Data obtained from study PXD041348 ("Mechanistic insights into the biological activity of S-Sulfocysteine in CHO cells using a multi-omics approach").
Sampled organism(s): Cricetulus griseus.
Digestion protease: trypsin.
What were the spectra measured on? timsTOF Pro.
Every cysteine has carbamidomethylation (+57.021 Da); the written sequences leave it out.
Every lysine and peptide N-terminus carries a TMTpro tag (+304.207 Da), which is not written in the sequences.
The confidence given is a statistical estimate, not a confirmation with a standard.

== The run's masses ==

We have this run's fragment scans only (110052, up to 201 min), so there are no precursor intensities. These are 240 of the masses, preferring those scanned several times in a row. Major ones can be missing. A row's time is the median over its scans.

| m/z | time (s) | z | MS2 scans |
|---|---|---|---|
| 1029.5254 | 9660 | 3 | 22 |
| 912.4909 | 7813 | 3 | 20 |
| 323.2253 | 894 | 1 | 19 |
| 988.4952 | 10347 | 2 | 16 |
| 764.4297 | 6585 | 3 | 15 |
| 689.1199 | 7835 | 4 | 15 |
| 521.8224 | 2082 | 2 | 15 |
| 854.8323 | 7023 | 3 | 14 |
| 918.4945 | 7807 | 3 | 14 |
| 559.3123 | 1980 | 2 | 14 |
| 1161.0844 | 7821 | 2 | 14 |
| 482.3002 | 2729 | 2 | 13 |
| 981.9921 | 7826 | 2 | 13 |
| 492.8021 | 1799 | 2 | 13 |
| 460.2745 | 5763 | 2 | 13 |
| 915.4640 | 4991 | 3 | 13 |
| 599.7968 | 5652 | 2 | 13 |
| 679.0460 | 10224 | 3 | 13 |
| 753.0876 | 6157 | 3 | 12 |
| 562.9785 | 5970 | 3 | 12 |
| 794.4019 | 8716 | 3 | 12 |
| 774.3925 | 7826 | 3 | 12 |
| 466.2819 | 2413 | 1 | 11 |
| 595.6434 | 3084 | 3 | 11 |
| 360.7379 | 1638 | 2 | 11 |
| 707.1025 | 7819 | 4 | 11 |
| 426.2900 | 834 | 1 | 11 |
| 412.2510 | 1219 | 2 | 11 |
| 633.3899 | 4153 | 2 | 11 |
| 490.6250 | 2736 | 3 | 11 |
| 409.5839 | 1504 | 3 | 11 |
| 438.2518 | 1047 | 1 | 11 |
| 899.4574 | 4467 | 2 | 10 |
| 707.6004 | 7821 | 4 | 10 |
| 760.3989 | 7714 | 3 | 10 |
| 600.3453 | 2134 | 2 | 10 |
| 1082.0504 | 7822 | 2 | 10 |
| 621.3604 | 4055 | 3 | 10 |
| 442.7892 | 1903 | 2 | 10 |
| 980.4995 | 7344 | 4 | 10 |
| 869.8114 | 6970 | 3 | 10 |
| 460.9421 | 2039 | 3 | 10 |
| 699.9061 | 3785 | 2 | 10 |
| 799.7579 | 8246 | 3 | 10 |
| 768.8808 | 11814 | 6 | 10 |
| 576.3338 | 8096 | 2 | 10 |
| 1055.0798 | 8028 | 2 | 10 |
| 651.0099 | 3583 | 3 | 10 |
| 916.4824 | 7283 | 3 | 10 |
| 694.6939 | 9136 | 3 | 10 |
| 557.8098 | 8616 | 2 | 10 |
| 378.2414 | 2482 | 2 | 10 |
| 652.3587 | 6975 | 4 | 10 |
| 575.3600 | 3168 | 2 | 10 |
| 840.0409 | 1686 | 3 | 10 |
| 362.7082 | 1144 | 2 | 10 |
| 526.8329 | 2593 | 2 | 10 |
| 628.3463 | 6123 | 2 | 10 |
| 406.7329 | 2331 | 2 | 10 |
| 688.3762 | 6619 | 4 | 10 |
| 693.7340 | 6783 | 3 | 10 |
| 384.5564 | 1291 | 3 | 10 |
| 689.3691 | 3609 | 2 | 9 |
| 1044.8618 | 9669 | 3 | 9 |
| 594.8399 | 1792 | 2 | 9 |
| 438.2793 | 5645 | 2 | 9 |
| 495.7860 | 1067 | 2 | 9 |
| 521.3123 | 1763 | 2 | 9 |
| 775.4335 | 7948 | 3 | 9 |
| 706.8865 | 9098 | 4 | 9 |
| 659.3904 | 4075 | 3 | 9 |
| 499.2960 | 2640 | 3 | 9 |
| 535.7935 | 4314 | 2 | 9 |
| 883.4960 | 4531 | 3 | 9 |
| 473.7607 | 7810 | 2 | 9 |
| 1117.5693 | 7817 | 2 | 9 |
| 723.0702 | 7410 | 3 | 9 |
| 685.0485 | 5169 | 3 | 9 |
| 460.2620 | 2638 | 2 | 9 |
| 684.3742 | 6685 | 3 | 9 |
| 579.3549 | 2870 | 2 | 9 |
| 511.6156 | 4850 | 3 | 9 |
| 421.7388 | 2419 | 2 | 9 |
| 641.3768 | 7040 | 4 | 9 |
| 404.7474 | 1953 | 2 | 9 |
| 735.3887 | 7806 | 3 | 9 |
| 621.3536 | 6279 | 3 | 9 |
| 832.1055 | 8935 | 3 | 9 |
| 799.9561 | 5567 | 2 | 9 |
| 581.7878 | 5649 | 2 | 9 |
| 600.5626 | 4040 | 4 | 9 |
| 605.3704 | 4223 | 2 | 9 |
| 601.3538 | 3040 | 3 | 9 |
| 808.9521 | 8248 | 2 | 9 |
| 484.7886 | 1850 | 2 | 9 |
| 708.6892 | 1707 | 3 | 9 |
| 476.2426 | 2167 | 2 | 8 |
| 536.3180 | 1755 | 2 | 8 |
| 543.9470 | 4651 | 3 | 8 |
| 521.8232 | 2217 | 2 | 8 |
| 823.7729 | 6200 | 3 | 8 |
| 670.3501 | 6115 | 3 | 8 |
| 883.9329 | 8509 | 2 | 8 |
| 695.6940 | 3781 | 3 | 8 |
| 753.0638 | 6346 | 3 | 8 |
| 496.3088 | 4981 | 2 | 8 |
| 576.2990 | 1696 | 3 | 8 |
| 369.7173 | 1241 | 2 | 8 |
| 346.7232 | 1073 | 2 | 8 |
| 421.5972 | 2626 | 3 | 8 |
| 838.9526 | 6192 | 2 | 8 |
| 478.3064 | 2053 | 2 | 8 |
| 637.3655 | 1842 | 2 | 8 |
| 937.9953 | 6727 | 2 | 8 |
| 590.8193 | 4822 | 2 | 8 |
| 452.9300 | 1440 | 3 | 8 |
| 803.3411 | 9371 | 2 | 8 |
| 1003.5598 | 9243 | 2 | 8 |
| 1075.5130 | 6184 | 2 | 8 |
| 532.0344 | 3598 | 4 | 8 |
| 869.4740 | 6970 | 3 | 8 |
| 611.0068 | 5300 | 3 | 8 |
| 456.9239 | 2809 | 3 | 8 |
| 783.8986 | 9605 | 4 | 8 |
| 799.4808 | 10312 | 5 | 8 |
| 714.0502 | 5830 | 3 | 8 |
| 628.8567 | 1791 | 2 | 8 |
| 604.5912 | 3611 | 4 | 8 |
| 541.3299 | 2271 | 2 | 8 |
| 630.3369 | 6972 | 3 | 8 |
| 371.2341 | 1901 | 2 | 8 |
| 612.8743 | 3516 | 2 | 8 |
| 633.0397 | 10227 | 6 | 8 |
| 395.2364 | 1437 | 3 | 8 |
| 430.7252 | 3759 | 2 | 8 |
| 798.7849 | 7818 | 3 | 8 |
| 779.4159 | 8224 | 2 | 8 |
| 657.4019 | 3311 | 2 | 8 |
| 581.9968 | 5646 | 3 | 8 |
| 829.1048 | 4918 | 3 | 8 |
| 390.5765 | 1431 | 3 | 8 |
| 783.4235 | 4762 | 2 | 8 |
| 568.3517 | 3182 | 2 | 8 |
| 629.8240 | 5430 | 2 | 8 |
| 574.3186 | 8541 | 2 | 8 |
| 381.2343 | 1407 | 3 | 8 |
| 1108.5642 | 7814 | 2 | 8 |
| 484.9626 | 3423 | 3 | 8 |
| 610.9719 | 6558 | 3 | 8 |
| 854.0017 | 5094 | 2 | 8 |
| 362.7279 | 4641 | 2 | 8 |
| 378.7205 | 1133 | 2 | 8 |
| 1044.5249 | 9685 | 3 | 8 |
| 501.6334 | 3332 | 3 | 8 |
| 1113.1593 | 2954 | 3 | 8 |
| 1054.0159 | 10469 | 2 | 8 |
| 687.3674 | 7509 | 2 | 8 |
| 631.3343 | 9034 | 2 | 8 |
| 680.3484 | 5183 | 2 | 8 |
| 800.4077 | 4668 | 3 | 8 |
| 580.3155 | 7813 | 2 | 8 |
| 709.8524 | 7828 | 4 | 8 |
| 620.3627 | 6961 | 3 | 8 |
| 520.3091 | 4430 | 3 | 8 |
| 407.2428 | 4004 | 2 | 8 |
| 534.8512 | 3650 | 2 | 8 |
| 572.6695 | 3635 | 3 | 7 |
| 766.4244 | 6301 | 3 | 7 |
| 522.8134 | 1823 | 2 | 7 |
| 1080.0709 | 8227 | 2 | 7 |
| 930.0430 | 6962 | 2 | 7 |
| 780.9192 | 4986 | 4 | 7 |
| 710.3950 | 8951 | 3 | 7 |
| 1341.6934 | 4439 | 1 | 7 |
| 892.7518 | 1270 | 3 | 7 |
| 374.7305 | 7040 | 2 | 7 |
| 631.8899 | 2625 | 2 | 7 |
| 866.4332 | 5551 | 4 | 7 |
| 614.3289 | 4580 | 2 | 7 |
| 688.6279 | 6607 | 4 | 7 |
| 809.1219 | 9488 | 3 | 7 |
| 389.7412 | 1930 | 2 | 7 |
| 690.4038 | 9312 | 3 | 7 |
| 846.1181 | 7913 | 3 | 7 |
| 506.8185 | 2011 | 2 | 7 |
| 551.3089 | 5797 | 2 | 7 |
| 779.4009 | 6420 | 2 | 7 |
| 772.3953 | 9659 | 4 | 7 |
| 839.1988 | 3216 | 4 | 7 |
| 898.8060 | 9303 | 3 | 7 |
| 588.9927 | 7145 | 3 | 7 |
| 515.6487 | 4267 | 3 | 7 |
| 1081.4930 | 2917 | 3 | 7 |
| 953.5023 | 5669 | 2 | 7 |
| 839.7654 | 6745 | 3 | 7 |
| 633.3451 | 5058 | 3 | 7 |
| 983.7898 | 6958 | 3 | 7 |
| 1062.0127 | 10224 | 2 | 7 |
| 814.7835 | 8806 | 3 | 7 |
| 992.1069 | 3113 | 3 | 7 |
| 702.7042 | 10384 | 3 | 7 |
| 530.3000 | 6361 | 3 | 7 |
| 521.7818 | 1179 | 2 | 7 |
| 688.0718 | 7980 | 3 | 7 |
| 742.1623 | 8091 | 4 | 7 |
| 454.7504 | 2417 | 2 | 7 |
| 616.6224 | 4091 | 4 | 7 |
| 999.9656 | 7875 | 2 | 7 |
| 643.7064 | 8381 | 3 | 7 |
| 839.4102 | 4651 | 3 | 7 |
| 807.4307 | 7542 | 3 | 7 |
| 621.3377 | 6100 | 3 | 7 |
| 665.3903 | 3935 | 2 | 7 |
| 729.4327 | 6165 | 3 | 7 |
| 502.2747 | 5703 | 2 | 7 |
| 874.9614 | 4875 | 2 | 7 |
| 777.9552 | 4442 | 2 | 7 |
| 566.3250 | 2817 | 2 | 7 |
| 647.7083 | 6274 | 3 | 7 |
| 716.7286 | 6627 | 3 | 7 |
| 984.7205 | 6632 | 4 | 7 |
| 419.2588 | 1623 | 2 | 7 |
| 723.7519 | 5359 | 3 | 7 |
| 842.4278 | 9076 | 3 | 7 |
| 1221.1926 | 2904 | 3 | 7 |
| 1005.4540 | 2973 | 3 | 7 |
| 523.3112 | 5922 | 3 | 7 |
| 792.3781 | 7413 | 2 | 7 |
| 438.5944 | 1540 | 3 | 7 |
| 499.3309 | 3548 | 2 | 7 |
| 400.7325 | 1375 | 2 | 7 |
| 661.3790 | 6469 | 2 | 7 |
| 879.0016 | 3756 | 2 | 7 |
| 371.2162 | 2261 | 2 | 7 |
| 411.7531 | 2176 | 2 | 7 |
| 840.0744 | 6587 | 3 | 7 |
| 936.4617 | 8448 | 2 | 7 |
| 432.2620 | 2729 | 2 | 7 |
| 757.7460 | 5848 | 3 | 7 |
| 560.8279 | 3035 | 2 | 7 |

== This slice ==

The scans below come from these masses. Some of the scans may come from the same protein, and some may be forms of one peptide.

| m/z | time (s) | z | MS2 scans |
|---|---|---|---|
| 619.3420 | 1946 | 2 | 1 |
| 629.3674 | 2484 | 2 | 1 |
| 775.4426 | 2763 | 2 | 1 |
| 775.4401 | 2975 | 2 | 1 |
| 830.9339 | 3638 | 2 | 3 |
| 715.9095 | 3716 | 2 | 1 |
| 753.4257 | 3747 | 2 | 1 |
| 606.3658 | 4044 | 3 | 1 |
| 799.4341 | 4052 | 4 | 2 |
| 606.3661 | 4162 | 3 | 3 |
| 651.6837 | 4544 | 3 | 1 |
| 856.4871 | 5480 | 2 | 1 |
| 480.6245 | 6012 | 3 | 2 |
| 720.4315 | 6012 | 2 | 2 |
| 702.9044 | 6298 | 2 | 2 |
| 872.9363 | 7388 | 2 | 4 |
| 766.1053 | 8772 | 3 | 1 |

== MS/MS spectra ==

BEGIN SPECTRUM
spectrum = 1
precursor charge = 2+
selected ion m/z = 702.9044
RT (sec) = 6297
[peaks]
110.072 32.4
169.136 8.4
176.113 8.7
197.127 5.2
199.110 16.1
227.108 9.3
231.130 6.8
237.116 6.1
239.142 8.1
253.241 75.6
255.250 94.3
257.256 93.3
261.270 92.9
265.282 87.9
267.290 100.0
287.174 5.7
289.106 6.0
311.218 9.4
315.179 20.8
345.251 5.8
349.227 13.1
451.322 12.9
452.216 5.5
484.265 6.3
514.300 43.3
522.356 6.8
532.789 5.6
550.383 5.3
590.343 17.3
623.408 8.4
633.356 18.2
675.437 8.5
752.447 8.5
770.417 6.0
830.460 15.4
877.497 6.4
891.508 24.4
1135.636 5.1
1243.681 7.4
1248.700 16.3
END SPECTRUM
Peaks accounted for: y4 (514.300), b6 (891.508)
Best match: LASLSDPELR
Match confidence: 60%
From: Integrator complex subunit 2 (Ints2, A0A061I0S4), if the peptide is right

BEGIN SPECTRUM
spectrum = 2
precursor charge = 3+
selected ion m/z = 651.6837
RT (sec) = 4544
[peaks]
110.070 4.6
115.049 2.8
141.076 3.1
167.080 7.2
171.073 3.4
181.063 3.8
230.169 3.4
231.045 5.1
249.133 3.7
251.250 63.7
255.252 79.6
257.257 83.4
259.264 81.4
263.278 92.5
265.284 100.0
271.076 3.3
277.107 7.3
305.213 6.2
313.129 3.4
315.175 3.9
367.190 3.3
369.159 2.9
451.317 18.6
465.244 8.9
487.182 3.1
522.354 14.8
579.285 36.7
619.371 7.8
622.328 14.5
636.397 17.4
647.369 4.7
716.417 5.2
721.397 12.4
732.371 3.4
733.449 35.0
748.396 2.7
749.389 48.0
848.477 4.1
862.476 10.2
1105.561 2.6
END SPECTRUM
Peaks accounted for: b4 (749.389), b2 (579.285), y4 (733.449), y1 (451.317), y3 (636.397), y2 (522.354), a3 (622.328), a4 (721.397), b5 (862.476), b1 (465.244), y3-NH3 (619.371), cleaved tag (305.213), y4-NH3 (716.417), y5 (848.477), b7 (1105.561)
Best match: CNAVINEDPNAK
Match confidence: 99%
From: plus-end-directed kinesin ATPase (LOC100770947, A0A8C2MVX9)

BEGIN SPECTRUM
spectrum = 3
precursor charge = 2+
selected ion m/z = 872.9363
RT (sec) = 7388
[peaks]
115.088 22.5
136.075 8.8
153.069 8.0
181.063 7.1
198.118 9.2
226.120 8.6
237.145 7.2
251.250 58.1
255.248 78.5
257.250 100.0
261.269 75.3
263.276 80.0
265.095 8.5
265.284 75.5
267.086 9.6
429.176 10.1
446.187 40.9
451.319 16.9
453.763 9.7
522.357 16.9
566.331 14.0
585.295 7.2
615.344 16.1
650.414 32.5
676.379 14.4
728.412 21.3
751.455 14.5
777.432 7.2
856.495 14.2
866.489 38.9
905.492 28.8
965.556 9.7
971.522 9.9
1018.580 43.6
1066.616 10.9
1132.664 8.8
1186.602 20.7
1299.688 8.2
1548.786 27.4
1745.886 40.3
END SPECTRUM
Peaks accounted for: y4 (446.187), b7 (1186.602), b2 (615.344), b4 (856.495), b5 (971.522), immonium Y (136.075), b8 (1299.688)
Best match: FYLQDQSLPQSD
Match confidence: 70%
From: Glyoxalase domain-containing protein 4 (Glod4, G3HTG9), if the peptide is right

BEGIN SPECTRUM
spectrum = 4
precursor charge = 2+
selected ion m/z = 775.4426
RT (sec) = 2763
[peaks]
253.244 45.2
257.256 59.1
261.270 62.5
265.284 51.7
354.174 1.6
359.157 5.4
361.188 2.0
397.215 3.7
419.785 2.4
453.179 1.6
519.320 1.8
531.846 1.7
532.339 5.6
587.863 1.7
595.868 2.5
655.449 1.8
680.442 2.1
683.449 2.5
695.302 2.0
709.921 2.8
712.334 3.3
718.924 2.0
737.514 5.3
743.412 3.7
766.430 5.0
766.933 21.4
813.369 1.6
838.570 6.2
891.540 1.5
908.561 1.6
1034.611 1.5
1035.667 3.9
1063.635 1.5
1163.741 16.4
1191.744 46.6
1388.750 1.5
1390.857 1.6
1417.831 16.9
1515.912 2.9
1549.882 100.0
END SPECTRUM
Peaks accounted for: p (1549.882), b5 (1191.744), p-NH3++ (766.933), b7 (1417.831), a5 (1163.741), b2 (838.570), b4++ (532.339), y3 (359.157), b1 (737.514), p-H2O++ (766.430), y6 (712.334), y6-NH3 (695.302), b5-NH3++ (587.863), y7 (813.369)
Best match: KTPQQPEN
Match confidence: 98%
From: Eukaryotic translation initiation factor 5B (Eif5b, A0A8C2LV21)

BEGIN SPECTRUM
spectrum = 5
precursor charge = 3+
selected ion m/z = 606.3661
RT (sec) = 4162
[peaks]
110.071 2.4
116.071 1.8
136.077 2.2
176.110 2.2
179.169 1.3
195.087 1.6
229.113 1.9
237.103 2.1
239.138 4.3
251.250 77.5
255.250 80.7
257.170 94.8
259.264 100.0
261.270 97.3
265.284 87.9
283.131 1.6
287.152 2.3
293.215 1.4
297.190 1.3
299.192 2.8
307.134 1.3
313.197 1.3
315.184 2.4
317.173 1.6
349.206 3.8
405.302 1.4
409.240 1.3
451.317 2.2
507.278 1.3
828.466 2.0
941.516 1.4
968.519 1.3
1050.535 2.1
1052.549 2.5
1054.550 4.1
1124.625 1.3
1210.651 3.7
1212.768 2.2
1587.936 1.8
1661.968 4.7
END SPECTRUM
Peaks accounted for: y1 (451.317), b4 (1124.625)
Best match: EKEELEK
Match confidence: 45%
Runners-up: EKEEIEK 45%
Leucine and isoleucine cannot be told apart here.
From: Eukaryotic translation initiation factor 5B (Eif5b, A0A8C2LV21)

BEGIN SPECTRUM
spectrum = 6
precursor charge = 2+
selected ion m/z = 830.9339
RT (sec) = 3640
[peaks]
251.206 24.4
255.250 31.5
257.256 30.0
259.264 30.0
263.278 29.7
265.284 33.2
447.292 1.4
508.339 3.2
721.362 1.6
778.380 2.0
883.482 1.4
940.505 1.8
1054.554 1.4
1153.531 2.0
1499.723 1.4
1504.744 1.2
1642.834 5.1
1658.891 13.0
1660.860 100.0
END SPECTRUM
Peaks accounted for: p (1660.860), y2 (508.339), b8 (1153.531), b5 (778.380), y6 (940.505), b4 (721.362), b2 (447.292), y5 (883.482), y7 (1054.554)
Best match: AACNGPYDGK
Match confidence: 90%
From: Glyoxalase domain-containing protein 4 (Glod4, G3HTG9)

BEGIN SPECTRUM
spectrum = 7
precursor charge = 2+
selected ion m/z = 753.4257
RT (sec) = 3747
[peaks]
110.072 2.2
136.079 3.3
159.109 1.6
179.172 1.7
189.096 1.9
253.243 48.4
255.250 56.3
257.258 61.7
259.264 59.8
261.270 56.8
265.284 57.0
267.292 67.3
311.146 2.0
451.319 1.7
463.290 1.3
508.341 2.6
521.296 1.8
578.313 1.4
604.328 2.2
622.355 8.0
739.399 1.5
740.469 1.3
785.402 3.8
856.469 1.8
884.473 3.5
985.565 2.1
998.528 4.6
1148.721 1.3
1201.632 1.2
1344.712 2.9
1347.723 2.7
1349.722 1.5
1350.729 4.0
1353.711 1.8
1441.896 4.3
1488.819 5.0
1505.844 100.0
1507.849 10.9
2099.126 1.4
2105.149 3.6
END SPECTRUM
Peaks accounted for: p (1505.844), b6 (998.528), b4 (785.402), b5 (884.473), y2 (508.341), b3-H2O (604.328), y6 (985.565), b2 (521.296), y1 (451.319)
Best match: SETYVNGK
Match confidence: 90%
From: plus-end-directed kinesin ATPase (LOC100770947, A0A8C2MVX9)

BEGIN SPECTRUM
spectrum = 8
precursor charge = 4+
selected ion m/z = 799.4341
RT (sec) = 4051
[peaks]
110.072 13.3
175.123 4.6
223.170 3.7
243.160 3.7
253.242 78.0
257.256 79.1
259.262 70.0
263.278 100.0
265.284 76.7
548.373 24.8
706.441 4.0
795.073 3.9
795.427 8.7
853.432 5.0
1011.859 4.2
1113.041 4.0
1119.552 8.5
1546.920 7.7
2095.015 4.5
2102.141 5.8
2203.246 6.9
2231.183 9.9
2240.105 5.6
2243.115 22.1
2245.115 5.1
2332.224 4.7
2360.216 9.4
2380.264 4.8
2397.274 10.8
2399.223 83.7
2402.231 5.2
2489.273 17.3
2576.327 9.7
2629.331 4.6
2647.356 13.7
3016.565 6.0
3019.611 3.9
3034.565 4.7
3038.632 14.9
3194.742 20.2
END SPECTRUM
Peaks accounted for: y2 (548.373), b17 (2489.273), b19 (2647.356), b15 (2231.183), b18 (2576.327), b16 (2360.216), b9 (1546.920), b14 (2102.141), a16 (2332.224), b19-H2O (2629.331), y4 (706.441)
Best match: ADREPAAVKPTENNEEESAPK
Match confidence: 90%
From: Eukaryotic translation initiation factor 5B (Eif5b, A0A8C2LV21)

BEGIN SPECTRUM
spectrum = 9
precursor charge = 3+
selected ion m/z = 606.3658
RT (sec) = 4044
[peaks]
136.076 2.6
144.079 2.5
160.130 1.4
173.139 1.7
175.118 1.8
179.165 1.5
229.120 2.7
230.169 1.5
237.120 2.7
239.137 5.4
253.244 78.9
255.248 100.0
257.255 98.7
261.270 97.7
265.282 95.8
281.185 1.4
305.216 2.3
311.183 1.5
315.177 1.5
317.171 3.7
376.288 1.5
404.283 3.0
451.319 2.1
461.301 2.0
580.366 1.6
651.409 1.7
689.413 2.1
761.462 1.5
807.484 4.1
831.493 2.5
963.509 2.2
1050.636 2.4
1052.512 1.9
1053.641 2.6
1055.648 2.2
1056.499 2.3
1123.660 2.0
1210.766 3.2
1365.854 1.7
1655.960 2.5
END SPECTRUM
Peaks accounted for: cleaved tag (305.216), y1 (451.319), y2 (580.366)
Best match: EKEELEK
Match confidence: 45%
Runners-up: EKEEIEK 45%
Leucine and isoleucine cannot be told apart here.
From: Eukaryotic translation initiation factor 5B (Eif5b, A0A8C2LV21)

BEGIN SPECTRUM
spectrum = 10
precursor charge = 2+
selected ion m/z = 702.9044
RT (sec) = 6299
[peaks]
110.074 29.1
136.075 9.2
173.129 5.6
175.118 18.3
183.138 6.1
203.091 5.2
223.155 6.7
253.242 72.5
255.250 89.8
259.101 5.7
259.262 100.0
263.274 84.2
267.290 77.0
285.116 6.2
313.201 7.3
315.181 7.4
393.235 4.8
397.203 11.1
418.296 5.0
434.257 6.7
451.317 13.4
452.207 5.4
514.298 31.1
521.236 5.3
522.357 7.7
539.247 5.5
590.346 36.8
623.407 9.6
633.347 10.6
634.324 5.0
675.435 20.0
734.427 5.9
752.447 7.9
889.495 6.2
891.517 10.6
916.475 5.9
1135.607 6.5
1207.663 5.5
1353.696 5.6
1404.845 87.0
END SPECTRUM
Peaks accounted for: y4 (514.298), y1 (175.118), b6 (891.517), y8 (916.475), b1 (418.296)
Best match: LASLSDPELR
Match confidence: 90%
From: Integrator complex subunit 2 (Ints2, A0A061I0S4)

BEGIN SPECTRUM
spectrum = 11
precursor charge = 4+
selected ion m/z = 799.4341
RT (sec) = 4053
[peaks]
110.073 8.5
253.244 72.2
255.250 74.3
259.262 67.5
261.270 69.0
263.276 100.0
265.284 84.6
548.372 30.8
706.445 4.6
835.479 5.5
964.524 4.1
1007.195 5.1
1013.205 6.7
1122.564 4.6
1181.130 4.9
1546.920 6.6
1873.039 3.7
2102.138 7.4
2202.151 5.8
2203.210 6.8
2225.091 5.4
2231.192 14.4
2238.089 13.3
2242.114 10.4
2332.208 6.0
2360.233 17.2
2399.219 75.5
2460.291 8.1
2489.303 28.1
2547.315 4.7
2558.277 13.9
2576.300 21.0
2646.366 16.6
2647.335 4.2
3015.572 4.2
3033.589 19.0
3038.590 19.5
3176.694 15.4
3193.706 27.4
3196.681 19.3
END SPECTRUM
Same precursor as scan 8 and at about the same time. The peaks in common include that scan's b14, b15, b16, b17, b18, b19, y2 and y4.
Peaks accounted for: y2 (548.372), b17 (2489.303), b18 (2576.300), b16 (2360.233), b15 (2231.192), b18-H2O (2558.277), b14 (2102.138), b9 (1546.920), y5 (835.479), y4 (706.445), b19 (2647.335), y6 (964.524)
Best match: ADREPAAVKPTENNEEESAPK
Match confidence: 90%
From: Eukaryotic translation initiation factor 5B (Eif5b, A0A8C2LV21)

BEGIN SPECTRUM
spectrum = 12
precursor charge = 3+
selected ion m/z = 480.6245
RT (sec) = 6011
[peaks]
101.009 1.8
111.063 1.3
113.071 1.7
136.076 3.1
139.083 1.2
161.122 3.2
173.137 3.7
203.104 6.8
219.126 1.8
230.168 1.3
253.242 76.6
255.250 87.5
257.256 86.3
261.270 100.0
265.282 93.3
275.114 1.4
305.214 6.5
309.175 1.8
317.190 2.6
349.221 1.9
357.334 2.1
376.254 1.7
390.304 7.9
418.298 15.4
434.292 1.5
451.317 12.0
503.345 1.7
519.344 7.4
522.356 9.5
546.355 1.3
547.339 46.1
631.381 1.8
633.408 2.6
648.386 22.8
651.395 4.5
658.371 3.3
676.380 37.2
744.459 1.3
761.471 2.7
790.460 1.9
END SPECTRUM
Peaks accounted for: b2 (547.339), b3 (676.380), a3 (648.386), b1 (418.298), y1 (451.317), y2 (522.356), a1 (390.304), a2 (519.344), cleaved tag (305.214), y3 (651.395), b3-H2O (658.371), y1-NH3 (434.292)
Best match: LEELEAK
Match confidence: 70%
Runners-up: LEEIEAK 25%
Leucine and isoleucine cannot be told apart here.
From: Eukaryotic translation initiation factor 5B (Eif5b, A0A8C2LV21)

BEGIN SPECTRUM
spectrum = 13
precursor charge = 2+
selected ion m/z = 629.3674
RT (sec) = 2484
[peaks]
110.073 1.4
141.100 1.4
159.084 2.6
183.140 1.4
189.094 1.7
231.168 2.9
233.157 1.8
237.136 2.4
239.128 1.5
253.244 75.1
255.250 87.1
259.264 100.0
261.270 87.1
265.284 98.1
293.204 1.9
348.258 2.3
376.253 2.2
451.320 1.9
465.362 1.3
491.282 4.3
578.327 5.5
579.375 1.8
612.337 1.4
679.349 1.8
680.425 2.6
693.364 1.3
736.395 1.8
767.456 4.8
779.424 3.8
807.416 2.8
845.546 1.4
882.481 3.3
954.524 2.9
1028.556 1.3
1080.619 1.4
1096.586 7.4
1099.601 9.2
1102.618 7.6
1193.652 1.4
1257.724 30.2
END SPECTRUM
Peaks accounted for: p (1257.724), y5 (767.456), b2 (491.282), a6 (779.424), y6 (882.481), b6 (807.416), y4 (680.425), a1 (348.258), b1 (376.253), y1 (451.320), b4 (679.349), y3 (579.375)
Best match: ADSTGAK
Match confidence: 90%
From: plus-end-directed kinesin ATPase (LOC100770947, A0A8C2MVX9)

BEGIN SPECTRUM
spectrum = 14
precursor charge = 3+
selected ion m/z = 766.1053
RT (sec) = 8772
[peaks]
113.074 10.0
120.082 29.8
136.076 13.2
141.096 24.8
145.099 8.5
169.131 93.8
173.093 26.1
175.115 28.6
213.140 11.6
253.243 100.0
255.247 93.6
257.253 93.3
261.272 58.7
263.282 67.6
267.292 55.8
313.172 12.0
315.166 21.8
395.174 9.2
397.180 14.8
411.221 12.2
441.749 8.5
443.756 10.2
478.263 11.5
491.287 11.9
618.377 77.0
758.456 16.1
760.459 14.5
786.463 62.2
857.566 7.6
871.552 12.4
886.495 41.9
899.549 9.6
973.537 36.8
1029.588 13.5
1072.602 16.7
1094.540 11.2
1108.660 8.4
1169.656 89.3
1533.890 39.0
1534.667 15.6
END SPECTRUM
Peaks accounted for: y11 (1169.656), b3 (618.377), b5 (786.463), y8 (886.495), y9 (973.537), y10 (1072.602), a6 (871.552), int(PALE) (411.221), y9-H2O++ (478.263), y8++ (443.756), b6 (899.549)
Best match: EALPALEVPVSPVTTAEIR
Match confidence: 90%
From: Twinkle mtDNA helicase (I79_023898, G3IJ66)

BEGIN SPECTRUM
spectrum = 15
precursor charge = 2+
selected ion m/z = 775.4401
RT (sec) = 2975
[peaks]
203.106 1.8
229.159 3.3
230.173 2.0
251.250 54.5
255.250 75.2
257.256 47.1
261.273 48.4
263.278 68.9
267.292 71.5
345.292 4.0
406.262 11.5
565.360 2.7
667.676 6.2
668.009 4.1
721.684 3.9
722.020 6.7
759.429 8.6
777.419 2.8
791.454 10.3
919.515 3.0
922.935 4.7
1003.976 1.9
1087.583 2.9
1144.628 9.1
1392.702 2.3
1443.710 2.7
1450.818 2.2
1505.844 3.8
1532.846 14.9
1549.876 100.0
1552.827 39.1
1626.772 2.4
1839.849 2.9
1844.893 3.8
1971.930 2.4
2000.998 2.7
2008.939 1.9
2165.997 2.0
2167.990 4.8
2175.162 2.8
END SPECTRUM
Peaks accounted for: p (1549.876), b1 (406.262), y4 (791.454), y7 (1144.628), b4 (759.429), y5 (919.515), y2 (565.360)
Best match: TPQQPENK
Match confidence: 90%
From: Eukaryotic translation initiation factor 5B (Eif5b, A0A8C2LV21)

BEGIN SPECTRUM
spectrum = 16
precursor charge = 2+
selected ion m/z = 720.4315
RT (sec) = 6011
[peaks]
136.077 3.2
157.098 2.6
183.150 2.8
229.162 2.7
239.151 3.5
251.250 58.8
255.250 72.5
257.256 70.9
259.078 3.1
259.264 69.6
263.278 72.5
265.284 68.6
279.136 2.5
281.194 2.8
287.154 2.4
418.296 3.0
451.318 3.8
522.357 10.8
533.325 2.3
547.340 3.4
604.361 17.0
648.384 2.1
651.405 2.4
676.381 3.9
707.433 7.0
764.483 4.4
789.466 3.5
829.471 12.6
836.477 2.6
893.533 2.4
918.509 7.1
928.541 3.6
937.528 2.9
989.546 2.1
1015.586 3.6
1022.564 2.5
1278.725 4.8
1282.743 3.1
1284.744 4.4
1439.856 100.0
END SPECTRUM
Peaks accounted for: p (1439.856), y2 (522.357), b5 (918.509), y4 (764.483), b3 (676.381), y1 (451.318), b4 (789.466), b2 (547.340), b1 (418.296), y6 (1022.564), y5 (893.533), y3 (651.405), b6 (989.546), a3 (648.384)
Best match: LEELEAK
Match confidence: 65%
Runners-up: LEEIEAK 25%
Leucine and isoleucine cannot be told apart here.
From: Eukaryotic translation initiation factor 5B (Eif5b, A0A8C2LV21)

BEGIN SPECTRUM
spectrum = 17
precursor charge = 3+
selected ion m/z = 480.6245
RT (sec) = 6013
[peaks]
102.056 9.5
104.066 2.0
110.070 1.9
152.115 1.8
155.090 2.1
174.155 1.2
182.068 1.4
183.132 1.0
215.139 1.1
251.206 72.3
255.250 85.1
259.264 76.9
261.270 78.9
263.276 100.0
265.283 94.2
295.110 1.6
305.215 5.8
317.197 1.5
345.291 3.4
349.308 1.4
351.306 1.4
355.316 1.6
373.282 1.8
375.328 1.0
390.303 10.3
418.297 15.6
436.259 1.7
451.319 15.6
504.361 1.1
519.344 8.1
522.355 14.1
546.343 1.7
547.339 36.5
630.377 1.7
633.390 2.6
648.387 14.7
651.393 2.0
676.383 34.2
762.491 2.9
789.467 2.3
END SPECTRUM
Peaks accounted for: b2 (547.339), b3 (676.383), b1 (418.297), y1 (451.319), a3 (648.387), y2 (522.355), a1 (390.303), immonium E (102.056), a2 (519.344), cleaved tag (305.215), y3-H2O (633.390), b4 (789.467), y3 (651.393), y3-H2O++ (317.197)
Best match: LEELEAK
Match confidence: 70%
Runners-up: LEEIEAK 30%
Leucine and isoleucine cannot be told apart here.
From: Eukaryotic translation initiation factor 5B (Eif5b, A0A8C2LV21)

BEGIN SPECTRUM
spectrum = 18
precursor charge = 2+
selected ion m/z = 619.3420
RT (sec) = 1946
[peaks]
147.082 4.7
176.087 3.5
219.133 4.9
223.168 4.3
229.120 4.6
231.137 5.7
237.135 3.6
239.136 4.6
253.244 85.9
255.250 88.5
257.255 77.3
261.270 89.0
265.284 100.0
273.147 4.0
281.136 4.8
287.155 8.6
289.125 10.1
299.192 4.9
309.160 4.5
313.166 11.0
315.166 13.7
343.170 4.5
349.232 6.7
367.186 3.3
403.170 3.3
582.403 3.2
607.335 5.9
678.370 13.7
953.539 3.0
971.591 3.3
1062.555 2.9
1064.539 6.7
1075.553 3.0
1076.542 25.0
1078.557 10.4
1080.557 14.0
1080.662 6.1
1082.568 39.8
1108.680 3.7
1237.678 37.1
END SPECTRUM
Peaks accounted for: p (1237.678), b4 (678.370), b3 (607.335), y3-NH3 (343.170)
Best match: SSQAISNAR
Match confidence: 25%
From: Glyoxalase domain-containing protein 4 (Glod4, G3HTG9), if the peptide is right

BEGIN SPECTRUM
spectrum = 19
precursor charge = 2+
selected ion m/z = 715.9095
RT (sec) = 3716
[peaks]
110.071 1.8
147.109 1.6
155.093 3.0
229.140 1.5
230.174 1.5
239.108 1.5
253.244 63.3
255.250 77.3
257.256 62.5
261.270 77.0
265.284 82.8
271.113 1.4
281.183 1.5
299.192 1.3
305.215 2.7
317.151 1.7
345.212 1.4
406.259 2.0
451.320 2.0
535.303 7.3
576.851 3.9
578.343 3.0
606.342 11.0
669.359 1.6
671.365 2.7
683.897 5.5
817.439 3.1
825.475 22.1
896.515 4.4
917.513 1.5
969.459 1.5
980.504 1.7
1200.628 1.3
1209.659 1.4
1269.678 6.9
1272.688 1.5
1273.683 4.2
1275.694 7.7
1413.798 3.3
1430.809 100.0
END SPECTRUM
Peaks accounted for: p (1430.809), y5 (825.475), b3 (606.342), b2 (535.303), y6 (896.515), b6 (817.439), a3 (578.343), cleaved tag (305.215), b1 (406.259), y1 (451.320), b7 (980.504)
Best match: TEAPGGYK
Match confidence: 60%
From: Glyoxalase domain-containing protein 4 (Glod4, G3HTG9), if the peptide is right

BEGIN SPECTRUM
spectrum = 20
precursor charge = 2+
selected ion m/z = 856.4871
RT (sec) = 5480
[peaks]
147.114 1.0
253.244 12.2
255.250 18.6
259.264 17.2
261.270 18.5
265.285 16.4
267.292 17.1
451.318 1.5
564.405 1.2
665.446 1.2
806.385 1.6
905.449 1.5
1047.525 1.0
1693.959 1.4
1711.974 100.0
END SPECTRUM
Peaks accounted for: p (1711.974), b5 (806.385), y1 (451.318), b6 (905.449), y3 (665.446), y2 (564.405), b8 (1047.525)
Best match: SPDSDVAATLK
Match confidence: 90%
From: Eukaryotic translation initiation factor 5B (Eif5b, A0A8C2LV21)

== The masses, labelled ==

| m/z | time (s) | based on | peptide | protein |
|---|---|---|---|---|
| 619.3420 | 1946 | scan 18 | SSQAISNAR (only a guess) | Glod4, if the peptide is right |
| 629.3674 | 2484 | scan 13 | ADSTGAK | plus-end-directed kinesin ATPase (A0A8C2MVX9) |
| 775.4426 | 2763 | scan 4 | KTPQQPEN | Eif5b |
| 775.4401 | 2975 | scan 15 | TPQQPENK | Eif5b |
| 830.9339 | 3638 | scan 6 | AACNGPYDGK | Glod4 |
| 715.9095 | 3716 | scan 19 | TEAPGGYK (uncertain) | Glod4, if the peptide is right |
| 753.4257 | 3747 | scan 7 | SETYVNGK | plus-end-directed kinesin ATPase (A0A8C2MVX9) |
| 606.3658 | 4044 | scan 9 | EKEELEK (I or L uncertain) | Eif5b |
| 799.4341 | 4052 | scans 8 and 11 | ADREPAAVKPTENNEEESAPK | Eif5b |
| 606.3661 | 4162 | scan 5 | EKEELEK (I or L uncertain) | Eif5b |
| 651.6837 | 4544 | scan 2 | CNAVINEDPNAK | plus-end-directed kinesin ATPase (A0A8C2MVX9) |
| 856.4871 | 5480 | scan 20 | SPDSDVAATLK | Eif5b |
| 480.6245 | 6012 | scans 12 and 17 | LEELEAK (I or L uncertain) | Eif5b |
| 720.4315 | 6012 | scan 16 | LEELEAK (I or L uncertain) | Eif5b |
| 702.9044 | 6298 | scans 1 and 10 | LASLSDPELR | Ints2 |
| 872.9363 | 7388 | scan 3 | FYLQDQSLPQSD (uncertain) | Glod4, if the peptide is right |
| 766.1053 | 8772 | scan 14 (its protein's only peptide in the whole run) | EALPALEVPVSPVTTAEIR | Twinkle mtDNA helicase (G3IJ66) (rests on one peptide) |

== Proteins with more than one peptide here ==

- Scans 2, 7 and 13: 3 peptides of plus-end-directed kinesin ATPase (LOC100770947, A0A8C2MVX9). These scans cover residues 255-261, 357-368 and 604-611 of its 1818 residues.
- Scans 4, 5, 8, 9, 11, 12, 15, 16, 17 and 20: 6 peptides of Eukaryotic translation initiation factor 5B (Eif5b, A0A8C2LV21). These scans cover residues 74-94, 254-260, 367-373, 451-459 and 764-774 of its 1217 residues.